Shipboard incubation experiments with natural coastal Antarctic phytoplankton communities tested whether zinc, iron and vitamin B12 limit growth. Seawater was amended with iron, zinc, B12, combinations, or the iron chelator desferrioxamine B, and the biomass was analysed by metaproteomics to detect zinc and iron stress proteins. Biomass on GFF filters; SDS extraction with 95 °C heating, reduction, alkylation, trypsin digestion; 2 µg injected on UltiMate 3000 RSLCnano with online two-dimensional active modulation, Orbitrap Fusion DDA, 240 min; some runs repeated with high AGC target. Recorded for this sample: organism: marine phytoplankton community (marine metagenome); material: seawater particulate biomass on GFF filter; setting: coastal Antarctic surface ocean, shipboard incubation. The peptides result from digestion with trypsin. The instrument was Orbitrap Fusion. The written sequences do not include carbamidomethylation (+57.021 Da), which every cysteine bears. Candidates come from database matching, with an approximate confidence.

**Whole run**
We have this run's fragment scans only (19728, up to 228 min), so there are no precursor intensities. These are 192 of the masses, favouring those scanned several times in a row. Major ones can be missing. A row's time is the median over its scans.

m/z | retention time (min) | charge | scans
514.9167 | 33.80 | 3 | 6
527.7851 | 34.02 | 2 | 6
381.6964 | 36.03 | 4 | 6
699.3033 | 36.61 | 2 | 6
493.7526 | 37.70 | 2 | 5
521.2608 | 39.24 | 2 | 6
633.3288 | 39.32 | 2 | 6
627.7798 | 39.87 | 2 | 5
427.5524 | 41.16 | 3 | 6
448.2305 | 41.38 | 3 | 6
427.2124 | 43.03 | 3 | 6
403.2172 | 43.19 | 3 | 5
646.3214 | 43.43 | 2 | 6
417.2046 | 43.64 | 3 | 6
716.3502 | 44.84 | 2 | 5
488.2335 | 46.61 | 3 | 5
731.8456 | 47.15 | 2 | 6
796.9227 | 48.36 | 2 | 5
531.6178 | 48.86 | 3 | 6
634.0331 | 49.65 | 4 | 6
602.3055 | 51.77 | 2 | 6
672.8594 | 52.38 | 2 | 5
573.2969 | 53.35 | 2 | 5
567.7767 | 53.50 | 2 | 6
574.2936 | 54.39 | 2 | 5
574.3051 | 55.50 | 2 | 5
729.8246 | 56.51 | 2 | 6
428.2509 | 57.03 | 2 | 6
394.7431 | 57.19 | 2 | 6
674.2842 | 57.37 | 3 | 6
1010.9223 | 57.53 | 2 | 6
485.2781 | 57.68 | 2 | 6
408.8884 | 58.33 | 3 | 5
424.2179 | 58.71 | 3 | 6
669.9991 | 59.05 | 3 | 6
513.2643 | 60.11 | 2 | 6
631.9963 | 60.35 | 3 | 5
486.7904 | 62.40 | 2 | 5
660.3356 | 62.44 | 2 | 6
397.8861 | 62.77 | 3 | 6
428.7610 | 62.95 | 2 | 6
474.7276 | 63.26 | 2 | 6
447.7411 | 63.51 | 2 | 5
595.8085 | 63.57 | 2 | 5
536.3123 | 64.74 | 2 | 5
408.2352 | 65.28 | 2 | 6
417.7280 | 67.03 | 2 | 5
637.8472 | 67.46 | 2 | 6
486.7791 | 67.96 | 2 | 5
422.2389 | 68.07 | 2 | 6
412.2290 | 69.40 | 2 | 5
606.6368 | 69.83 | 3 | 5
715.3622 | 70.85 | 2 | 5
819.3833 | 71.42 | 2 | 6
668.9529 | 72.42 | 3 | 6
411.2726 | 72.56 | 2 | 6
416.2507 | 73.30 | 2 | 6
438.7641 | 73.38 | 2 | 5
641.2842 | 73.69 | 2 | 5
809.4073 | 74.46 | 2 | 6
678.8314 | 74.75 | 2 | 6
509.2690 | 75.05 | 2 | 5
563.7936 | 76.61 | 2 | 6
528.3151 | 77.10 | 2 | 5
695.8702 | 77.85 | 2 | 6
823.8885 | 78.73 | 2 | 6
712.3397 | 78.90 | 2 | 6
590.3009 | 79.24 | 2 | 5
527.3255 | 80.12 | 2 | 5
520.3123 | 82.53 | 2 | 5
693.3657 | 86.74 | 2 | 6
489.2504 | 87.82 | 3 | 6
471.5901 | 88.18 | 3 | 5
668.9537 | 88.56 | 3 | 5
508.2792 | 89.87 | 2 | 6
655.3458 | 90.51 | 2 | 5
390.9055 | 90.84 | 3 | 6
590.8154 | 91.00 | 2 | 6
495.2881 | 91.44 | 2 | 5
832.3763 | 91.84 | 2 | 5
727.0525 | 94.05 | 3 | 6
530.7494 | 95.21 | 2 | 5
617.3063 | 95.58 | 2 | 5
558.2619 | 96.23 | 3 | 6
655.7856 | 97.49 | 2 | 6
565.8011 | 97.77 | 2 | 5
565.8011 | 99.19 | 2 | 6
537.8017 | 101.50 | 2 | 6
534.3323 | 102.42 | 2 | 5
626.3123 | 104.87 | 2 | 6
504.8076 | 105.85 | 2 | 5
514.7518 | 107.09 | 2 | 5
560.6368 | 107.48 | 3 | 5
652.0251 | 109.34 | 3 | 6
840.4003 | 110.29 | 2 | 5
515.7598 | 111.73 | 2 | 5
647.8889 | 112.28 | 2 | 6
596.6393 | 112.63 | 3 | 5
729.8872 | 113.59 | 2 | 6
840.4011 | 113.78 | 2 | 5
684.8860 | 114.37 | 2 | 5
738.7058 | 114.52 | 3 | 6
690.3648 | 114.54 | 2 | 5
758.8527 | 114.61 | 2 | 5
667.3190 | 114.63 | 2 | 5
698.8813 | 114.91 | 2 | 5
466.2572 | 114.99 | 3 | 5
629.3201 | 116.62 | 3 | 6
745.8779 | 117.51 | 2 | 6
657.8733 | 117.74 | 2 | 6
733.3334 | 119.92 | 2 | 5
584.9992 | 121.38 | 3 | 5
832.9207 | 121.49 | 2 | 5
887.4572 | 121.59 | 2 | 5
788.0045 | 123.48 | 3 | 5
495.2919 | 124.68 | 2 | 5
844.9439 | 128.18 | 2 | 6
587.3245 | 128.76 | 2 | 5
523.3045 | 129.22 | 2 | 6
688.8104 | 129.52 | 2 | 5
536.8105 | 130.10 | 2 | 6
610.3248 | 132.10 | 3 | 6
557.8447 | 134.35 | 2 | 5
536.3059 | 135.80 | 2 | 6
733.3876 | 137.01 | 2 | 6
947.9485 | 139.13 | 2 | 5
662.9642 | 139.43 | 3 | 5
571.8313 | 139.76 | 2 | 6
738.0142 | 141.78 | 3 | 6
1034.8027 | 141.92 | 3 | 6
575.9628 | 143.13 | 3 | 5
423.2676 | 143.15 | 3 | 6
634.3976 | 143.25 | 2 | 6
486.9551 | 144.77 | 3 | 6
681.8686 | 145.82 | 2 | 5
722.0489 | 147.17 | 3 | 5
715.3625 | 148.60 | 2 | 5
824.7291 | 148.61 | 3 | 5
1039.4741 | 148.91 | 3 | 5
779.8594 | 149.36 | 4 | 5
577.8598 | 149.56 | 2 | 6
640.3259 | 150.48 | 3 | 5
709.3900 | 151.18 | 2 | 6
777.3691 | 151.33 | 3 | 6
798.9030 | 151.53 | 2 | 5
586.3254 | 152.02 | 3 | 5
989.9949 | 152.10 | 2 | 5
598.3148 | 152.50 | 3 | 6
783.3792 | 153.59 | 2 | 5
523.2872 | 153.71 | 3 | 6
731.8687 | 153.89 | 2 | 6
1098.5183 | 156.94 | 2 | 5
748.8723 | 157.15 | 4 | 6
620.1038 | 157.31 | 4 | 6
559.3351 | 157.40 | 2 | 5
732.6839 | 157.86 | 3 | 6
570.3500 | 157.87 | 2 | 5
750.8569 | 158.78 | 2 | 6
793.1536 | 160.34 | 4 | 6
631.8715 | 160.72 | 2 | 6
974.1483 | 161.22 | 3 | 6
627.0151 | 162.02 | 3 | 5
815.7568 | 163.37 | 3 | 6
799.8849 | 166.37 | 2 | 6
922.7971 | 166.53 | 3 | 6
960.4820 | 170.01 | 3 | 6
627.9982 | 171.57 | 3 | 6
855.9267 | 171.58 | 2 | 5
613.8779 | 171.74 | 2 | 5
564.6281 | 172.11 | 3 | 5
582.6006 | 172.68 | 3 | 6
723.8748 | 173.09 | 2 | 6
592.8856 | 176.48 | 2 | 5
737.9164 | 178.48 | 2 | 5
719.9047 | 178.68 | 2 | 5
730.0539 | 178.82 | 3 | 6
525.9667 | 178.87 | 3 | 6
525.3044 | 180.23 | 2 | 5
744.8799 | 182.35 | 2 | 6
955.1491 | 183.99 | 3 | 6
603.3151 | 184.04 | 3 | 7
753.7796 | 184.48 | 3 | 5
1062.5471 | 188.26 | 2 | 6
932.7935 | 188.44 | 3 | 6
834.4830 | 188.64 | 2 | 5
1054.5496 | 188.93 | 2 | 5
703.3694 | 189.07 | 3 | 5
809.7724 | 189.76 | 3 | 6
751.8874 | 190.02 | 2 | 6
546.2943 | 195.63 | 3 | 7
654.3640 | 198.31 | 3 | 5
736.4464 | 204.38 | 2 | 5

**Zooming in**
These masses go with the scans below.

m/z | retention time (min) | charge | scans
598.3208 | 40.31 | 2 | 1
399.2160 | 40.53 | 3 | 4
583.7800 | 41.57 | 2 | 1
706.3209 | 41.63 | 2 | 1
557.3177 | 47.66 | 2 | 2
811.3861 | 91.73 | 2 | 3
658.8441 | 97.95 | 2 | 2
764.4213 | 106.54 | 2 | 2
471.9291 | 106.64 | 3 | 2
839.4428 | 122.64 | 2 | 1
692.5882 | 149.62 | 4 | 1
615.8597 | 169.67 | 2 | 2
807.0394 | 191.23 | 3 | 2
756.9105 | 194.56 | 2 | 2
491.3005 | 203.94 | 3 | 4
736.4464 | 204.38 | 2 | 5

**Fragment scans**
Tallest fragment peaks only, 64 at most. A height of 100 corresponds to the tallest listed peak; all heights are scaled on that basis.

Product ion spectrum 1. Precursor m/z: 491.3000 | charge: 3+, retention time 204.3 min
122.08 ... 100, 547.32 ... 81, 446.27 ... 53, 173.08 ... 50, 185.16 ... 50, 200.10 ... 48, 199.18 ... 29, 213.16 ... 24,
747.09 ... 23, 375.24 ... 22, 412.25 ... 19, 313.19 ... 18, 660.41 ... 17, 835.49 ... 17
Top hit: LVAQIISSLTASLR
Estimated confidence: leaning, 75%
Also possible: LVAQIISSITASLR [doubtful, 15%]
I/L variants: identical fragment masses.
Assigned peaks (first sequence):
a2: 185.16
int. AQ: 200.10
b2: 213.16
int. AQI: 313.19
y3: 375.24
b4: 412.25
y4: 446.27
y5: 547.32
y6: 660.41

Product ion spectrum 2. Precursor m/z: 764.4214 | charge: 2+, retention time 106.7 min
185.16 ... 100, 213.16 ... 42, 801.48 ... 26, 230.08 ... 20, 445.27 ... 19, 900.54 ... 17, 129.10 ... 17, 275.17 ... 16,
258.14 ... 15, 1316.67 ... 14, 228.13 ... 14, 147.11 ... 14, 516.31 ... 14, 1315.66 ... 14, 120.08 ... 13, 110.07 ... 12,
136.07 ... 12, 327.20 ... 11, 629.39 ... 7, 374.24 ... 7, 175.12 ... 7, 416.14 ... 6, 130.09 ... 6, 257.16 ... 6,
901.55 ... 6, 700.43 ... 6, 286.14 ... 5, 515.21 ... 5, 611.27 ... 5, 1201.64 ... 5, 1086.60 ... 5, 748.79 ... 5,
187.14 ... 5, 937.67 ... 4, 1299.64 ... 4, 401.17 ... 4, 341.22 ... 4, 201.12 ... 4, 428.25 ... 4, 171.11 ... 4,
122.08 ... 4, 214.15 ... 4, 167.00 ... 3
Top hit: VINDGEVTALAAVQK
Estimated confidence: confident, 99%
Also possible: nothing close
Assigned peaks:
y1-H2O: 129.10
y1-NH3: 130.09
y1: 147.11
int. AV: 171.11
a2: 185.16
int. VT: 201.12
b2: 213.16
int. IN: 228.13
int. ND: 230.08
y2-H2O: 257.16
y2-NH3: 258.14
y2: 275.17
b3: 327.20
y3: 374.24
int. DGEV: 401.17
int. NDGE: 416.14
y4-NH3: 428.25
y4: 445.27
y5: 516.31
b6-NH3: 611.27
y6: 629.39
y7: 700.43
y8: 801.48
y9: 900.54
y11: 1086.60
y12: 1201.64
y13: 1315.66
y13 iso1: 1316.67

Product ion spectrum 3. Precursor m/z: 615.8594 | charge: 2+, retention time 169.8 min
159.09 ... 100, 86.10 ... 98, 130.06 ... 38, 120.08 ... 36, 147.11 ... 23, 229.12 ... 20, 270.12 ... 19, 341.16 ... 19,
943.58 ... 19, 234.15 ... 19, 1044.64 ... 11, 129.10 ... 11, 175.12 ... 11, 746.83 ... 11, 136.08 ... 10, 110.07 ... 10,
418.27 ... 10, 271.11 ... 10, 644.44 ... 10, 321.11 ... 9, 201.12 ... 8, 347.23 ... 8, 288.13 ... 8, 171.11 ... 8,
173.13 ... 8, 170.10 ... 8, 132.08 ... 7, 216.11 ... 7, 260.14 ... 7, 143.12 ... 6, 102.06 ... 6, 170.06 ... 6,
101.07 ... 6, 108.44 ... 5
Top hit: WTAVELLALSK
Estimated confidence: confident, 99%
Also possible: nothing close
Assigned peaks:
L/I immonium: 86.10
E immonium: 102.06
y1-H2O: 129.10
int. AV-CO: 143.12
y1: 147.11
W immonium: 159.09
int. AV: 171.11
int. LS-CO: 173.13
int. LS: 201.12
int. VE: 229.12
y2: 234.15
a2: 260.14
b2-H2O: 270.12
b2: 288.13
b3-H2O: 341.16
y3: 347.23
y4: 418.27
y6: 644.44
y9: 943.58
y10: 1044.64

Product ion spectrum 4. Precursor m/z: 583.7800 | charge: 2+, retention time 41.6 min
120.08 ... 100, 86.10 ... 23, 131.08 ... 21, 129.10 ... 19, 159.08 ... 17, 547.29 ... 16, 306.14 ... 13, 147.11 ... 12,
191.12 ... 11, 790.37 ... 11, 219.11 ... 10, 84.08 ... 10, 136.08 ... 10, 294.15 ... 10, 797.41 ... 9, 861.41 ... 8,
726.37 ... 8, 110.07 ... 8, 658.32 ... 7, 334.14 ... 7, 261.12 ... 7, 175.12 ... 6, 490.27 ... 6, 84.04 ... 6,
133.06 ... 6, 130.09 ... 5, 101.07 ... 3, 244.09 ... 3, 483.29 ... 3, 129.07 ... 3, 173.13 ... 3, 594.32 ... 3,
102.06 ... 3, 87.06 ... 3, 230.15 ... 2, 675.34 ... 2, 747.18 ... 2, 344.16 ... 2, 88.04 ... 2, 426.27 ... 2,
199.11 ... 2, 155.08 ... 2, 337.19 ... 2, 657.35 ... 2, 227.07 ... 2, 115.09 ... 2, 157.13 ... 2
Top hit: SAFADQGPVM[Oxidation]K
Estimated confidence: confident, 99%
Also possible: nothing close
Assigned peaks:
Q-NH3 immonium: 84.04
K-NH3 immonium: 84.08
D immonium: 88.04
Q immonium: 101.07
F immonium: 120.08
y1-H2O: 129.10
y1-NH3: 130.09
a2: 131.08
y1: 147.11
int. GP: 155.08
b2: 159.08
int. AF-CO: 191.12
int. AF: 219.11
y2-CH4SO: 230.15
int. DQ: 244.09
y2: 294.15
b3: 306.14
int. FAD: 334.14
int. PVM[Oxidation]: 344.16
y4-CH4SO: 426.27
y5-CH4SO: 483.29
y4: 490.27
y5: 547.29
y6-NH3: 658.32
y6: 675.34
y7-CH4SO: 726.37
y7: 790.37
y8-CH4SO: 797.41
y8: 861.41

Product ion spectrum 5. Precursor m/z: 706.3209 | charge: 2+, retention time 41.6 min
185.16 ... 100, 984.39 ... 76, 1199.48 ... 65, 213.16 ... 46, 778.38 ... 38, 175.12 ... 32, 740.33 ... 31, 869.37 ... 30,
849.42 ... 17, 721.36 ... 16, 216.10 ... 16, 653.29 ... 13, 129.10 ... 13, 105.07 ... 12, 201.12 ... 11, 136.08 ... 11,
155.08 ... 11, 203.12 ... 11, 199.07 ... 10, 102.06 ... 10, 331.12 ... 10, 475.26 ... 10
Top hit: VLSQDESEEGYR
Estimated confidence: confident, 99%
Also possible: nothing close
Assigned peaks:
E immonium: 102.06
Y immonium: 136.08
y1: 175.12
a2: 185.16
int. LS: 201.12
b2: 213.16
int. SQ: 216.10
int. SQD: 331.12
y5: 653.29
y6: 740.33
y7: 869.37
y8: 984.39
y10: 1199.48

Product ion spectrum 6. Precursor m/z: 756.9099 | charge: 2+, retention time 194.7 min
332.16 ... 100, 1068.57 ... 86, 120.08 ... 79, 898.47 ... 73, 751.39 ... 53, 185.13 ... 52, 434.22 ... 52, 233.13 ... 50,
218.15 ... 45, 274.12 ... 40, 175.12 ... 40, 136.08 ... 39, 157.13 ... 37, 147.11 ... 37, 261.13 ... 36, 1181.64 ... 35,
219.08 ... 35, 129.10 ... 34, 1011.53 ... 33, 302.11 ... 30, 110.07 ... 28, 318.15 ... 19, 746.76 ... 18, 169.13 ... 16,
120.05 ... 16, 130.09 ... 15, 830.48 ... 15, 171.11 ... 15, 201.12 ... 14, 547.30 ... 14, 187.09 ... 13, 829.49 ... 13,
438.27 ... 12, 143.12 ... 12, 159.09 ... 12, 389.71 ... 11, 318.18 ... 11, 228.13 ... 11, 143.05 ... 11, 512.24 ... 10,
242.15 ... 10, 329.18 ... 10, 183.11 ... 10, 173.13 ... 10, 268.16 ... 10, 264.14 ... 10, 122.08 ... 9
Top hit: LAM[Oxidation]IGIFGFLAESK
Estimated confidence: confident, 99%
Also possible: nothing close
Assigned peaks:
F immonium: 120.08
y1-H2O: 129.10
y1-NH3: 130.09
int. IG-CO: 143.12
y1: 147.11
a2: 157.13
int. IG: 171.11
b2: 185.13
int. AM[Oxidation]: 219.08
int. M[Oxidation]I-CO: 233.13
int. M[Oxidation]I: 261.13
b3-CH4SO: 268.16
int. M[Oxidation]IG: 318.15
b3: 332.16
y4: 434.22
b5-CH4SO: 438.27
y5: 547.30
y7: 751.39
y8: 898.47
y10: 1068.57
y11: 1181.64

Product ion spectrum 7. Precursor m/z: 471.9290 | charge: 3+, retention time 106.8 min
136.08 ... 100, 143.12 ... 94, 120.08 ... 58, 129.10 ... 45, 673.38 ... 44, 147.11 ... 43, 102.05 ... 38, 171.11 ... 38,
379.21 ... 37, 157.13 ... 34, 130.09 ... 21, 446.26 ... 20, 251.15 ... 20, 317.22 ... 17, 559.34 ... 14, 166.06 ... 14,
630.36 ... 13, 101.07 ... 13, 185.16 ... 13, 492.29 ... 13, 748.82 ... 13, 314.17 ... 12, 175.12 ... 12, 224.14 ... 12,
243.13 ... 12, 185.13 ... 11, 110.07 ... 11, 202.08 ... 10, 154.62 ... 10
Top hit: IHQIEYALEAVK
Estimated confidence: confident, 99%
Also possible: nothing close
Assigned peaks:
Q immonium: 101.07
E immonium: 102.05
H immonium: 110.07
y1-H2O: 129.10
y1-NH3: 130.09
Y immonium: 136.08
y1: 147.11
b2: 251.15
int. ALE: 314.17
y3: 317.22
b3: 379.21
y4: 446.26
b4: 492.29
y5: 559.34

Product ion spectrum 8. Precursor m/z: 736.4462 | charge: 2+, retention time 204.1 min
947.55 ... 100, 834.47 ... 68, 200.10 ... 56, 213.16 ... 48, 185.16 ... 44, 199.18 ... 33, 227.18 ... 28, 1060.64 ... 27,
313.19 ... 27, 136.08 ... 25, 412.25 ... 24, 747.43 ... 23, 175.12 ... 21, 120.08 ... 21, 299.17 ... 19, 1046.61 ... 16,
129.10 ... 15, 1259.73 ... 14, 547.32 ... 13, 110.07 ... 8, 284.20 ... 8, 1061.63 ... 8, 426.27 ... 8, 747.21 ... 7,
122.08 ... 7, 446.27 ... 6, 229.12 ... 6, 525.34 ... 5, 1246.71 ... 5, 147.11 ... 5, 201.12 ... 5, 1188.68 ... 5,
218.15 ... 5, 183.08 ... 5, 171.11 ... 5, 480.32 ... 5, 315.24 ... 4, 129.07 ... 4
Top hit: LVAQIISSLTASLR
Estimated confidence: leaning, 80%
Also possible: LVAQIISSITASLR [doubtful, 15%]
I/L variants: identical fragment masses.
Assigned peaks (first sequence):
int. VA: 171.11
y1: 175.12
a2: 185.16
int. II-CO: 199.18
int. AQ: 200.10
int. IS: 201.12
b2: 213.16
int. II: 227.18
b3: 284.20
int. VAQ: 299.17
int. AQI: 313.19
b4: 412.25
int. AQII: 426.27
y4: 446.27
b5: 525.34
y5: 547.32
y7: 747.43
y8: 834.47
y9: 947.55
y10: 1060.64
y11: 1188.68
y12: 1259.73

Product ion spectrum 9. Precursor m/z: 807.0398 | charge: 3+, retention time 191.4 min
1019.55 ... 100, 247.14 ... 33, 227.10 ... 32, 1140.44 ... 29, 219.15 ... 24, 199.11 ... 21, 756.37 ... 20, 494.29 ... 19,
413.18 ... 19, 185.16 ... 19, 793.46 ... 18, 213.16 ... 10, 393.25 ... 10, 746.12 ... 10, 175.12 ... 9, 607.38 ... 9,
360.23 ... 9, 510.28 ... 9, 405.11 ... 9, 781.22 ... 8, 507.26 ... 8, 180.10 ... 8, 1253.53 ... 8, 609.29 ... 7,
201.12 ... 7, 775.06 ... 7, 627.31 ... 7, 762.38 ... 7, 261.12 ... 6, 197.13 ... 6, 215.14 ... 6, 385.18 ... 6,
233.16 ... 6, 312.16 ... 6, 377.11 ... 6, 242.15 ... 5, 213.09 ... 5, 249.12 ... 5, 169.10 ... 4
Top hit: VFIM[Oxidation]DNCEDLM[Oxidation]PEWLTFVK
Estimated confidence: confident, 99%
Also possible: nothing close
Assigned peaks:
y3(2+): 197.13
int. PE-CO: 199.11
int. LT: 215.14
a2: 219.15
int. PE: 227.10
b2: 247.14
int. TF: 249.12
int. IM[Oxidation]: 261.12
b3: 360.23
y3: 393.25
int. CED: 405.11
int. PEW: 413.18
y4: 494.29
b4: 507.26
y8(2+): 510.28
y5: 607.38
int. PEWLT: 627.31
y12(2+): 762.38
y6: 793.46
y8: 1019.55
b9: 1140.44
b10: 1253.53

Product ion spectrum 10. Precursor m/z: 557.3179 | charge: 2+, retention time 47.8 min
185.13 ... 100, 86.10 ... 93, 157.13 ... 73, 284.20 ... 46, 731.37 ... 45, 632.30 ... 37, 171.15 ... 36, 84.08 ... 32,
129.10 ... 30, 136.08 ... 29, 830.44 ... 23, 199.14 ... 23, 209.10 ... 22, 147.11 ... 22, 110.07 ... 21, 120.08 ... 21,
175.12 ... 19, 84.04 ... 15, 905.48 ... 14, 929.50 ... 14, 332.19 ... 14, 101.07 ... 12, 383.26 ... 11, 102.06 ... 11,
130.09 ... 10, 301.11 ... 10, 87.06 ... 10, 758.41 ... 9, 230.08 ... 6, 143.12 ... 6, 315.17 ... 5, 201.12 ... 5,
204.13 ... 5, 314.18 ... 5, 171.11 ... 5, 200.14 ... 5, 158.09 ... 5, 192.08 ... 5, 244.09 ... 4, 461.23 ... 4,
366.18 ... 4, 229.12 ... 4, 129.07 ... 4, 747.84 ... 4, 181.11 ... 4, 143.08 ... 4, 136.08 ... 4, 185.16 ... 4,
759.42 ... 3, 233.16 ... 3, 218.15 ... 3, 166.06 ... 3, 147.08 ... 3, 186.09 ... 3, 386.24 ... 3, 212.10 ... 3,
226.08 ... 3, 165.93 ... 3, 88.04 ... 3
Top hit: AIVVVGNEQGK
Estimated confidence: confident, 99%
Also possible: nothing close
Assigned peaks:
E-H2O immonium: 84.04
K-NH3 immonium: 84.08
L/I immonium: 86.10
N immonium: 87.06
Q immonium: 101.07
E immonium: 102.06
y1-H2O: 129.10
y1-NH3: 130.09
y1: 147.11
a2: 157.13
int. QG-CO: 158.09
int. VV-CO: 171.15
b2: 185.13
int. QG: 186.09
int. VV: 199.14
y2: 204.13
int. NE-H2O: 226.08
int. NE: 244.09
b3: 284.20
int. GNE: 301.11
y3-H2O: 314.18
y3-NH3: 315.17
y3: 332.19
b4: 383.26
y4: 461.23
y6: 632.30
y7: 731.37
y8: 830.44
y9: 929.50

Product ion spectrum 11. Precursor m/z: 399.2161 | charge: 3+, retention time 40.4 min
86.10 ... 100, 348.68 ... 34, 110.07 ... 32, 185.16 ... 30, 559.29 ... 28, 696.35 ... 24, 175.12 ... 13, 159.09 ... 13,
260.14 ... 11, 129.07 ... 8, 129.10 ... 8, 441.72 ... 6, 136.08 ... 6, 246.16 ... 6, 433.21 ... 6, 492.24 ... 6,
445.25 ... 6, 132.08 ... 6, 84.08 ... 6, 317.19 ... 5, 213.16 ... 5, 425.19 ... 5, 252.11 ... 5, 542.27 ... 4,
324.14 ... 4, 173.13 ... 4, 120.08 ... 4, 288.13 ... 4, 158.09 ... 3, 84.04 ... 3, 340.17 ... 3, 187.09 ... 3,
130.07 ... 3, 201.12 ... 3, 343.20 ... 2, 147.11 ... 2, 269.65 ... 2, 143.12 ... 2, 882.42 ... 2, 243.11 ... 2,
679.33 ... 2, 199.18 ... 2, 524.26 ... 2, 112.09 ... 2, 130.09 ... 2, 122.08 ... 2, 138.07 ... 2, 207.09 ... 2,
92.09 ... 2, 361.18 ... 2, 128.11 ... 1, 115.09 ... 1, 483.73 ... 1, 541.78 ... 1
Top hit: IVTWHNQAAR
Estimated confidence: confident, 99%
Also possible: nothing close
Assigned peaks:
Q-NH3 immonium: 84.04
L/I immonium: 86.10
H immonium: 110.07
R-NH3 immonium: 112.09
y1-NH3: 158.09
W immonium: 159.09
int. VT-CO: 173.13
y1: 175.12
a2: 185.16
int. VT: 201.12
b2: 213.16
int. NQ: 243.11
y2: 246.16
int. HN: 252.11
int. TW-CO: 260.14
int. TW: 288.13
y3: 317.19
int. WH: 324.14
y6-NH3(2+): 340.17
y6(2+): 348.68
int. TWH: 425.19
y7-NH3(2+): 433.21
y7(2+): 441.72
y4: 445.25
y8-NH3(2+): 483.73
y8(2+): 492.24
int. VTWH: 524.26
y9(2+): 541.78
y5-NH3: 542.27
y5: 559.29
y6-NH3: 679.33
y6: 696.35

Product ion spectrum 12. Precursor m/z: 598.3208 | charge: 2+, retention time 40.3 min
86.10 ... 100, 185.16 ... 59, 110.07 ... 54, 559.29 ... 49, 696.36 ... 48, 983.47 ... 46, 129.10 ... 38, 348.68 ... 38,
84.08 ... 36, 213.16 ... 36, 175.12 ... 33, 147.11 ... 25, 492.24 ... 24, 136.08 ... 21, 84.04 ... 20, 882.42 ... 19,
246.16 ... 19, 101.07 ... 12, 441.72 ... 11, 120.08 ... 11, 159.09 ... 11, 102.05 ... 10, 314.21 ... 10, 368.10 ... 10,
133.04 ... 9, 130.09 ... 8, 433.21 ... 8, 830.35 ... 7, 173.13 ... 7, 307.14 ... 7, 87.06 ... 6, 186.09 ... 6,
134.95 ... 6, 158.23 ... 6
The same neutral mass as scan 11, at another charge and at about the same time. Recurring here: scan 11's b2, y1, y2, y5, y6, y6(2+), y7(2+) and y8(2+).
Top hit: IVTWHNQAAR
Estimated confidence: confident, 99%
Also possible: nothing close
Assigned peaks:
Q-NH3 immonium: 84.04
L/I immonium: 86.10
N immonium: 87.06
Q immonium: 101.07
H immonium: 110.07
W immonium: 159.09
y1: 175.12
a2: 185.16
b2: 213.16
y2: 246.16
b3: 314.21
y6(2+): 348.68
y7-NH3(2+): 433.21
y7(2+): 441.72
y8(2+): 492.24
y5: 559.29
y6: 696.36
y7: 882.42
y8: 983.47

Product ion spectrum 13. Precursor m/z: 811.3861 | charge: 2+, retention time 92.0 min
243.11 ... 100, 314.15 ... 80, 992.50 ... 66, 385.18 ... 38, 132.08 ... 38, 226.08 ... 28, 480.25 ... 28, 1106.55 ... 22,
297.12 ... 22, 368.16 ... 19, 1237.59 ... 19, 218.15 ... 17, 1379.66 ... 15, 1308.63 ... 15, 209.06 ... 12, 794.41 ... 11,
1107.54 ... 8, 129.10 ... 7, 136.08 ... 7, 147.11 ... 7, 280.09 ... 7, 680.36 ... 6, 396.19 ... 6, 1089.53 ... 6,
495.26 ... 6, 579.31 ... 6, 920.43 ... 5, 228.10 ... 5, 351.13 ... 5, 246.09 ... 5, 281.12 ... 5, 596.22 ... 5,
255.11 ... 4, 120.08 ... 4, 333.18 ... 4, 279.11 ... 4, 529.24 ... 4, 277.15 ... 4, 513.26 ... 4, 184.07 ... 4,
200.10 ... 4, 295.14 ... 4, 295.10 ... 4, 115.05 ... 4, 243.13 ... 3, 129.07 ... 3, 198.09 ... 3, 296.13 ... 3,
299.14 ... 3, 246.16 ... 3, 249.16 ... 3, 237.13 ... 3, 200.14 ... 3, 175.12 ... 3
Top hit: NQASSNPENTVFDAK
Estimated confidence: fairly confident, 85%
Also possible: nothing close
Assigned peaks:
F immonium: 120.08
y1-H2O: 129.10
y1: 147.11
int. QA: 200.10
y2-H2O: 200.14
y2: 218.15
b2-NH3: 226.08
b2: 243.11
int. SNP-H2O: 281.12
b3-H2O: 296.13
b3-NH3: 297.12
int. SNP: 299.14
b3: 314.15
y3: 333.18
y4: 480.25
y5: 579.31
y6: 680.36
y7: 794.41
y12: 1308.63
y13: 1379.66

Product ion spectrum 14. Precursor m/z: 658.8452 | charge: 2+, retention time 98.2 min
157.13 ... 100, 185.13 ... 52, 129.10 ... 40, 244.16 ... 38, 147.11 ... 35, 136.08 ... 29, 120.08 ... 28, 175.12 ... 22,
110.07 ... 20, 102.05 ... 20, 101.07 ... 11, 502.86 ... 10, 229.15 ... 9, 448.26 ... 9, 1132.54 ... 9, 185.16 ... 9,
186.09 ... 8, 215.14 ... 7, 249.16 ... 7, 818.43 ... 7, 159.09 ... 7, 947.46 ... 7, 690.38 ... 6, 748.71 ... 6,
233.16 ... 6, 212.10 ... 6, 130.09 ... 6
Top hit: AIANEQLEGFPK
Estimated confidence: confident, 99%
Also possible: nothing close
Assigned peaks:
Q immonium: 101.07
E immonium: 102.05
F immonium: 120.08
y1-H2O: 129.10
y1-NH3: 130.09
y1: 147.11
a2: 157.13
b2: 185.13
int. AN: 186.09
y2: 244.16
y4: 448.26
y6: 690.38
y7: 818.43
y8: 947.46
y10: 1132.54

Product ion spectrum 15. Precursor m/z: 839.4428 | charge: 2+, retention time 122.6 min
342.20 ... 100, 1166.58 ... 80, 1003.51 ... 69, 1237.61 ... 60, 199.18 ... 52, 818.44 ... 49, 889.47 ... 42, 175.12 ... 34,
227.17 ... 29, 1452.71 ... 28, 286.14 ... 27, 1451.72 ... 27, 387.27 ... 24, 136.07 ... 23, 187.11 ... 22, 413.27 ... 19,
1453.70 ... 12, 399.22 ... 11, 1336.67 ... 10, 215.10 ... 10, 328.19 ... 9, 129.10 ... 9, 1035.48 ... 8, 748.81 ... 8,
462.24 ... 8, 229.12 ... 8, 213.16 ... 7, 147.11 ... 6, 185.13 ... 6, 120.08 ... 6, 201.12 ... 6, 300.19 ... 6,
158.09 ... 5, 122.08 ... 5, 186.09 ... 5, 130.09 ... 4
Top hit: ILDVAYNATSNELVR
Estimated confidence: leaning, 75%
Also possible: nothing close
Assigned peaks:
Y immonium: 136.07
y1-NH3: 158.09
y1: 175.12
int. NA: 186.09
int. DV-CO: 187.11
a2: 199.18
int. LD-CO: 201.12
int. LV: 213.16
int. DV: 215.10
b2: 227.17
int. LD: 229.12
int. DVA: 286.14
int. LDV: 328.19
b3: 342.20
y3: 387.27
int. LDVA: 399.22
y7: 818.44
y8: 889.47
y9: 1003.51
y10: 1166.58
y11: 1237.61
y13: 1451.72
y13 iso1: 1452.71

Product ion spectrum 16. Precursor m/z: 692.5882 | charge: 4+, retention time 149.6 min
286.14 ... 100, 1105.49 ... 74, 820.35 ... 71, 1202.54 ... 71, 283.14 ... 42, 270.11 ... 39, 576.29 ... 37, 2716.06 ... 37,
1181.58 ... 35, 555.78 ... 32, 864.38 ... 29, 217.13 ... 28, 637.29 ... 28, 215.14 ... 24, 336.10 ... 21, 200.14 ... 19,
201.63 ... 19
Top hit: GIDVPAVTHVINYDAPGDIEDYTHR
Estimated confidence: fairly confident, 90%
Also possible: nothing close
Assigned peaks:
int. PGD: 270.11
b3: 286.14
y4: 576.29
y11(2+): 637.29
y6: 820.35
y9: 1105.49
y10: 1202.54

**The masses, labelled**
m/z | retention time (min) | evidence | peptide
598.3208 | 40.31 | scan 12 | IVTWHNQAAR
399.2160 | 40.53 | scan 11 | IVTWHNQAAR
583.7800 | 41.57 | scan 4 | SAFADQGPVM[Oxidation]K
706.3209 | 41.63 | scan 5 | VLSQDESEEGYR
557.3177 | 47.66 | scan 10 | AIVVVGNEQGK
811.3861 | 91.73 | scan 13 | NQASSNPENTVFDAK
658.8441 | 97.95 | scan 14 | AIANEQLEGFPK
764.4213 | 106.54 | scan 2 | VINDGEVTALAAVQK
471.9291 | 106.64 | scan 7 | IHQIEYALEAVK
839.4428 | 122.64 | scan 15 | ILDVAYNATSNELVR (uncertain)
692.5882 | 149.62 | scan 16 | GIDVPAVTHVINYDAPGDIEDYTHR
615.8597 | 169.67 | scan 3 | WTAVELLALSK
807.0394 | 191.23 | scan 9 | VFIM[Oxidation]DNCEDLM[Oxidation]PEWLTFVK
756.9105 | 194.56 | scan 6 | LAM[Oxidation]IGIFGFLAESK
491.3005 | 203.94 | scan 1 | LVAQIISSLTASLR (I or L uncertain)
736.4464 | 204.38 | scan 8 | LVAQIISSLTASLR (I or L uncertain)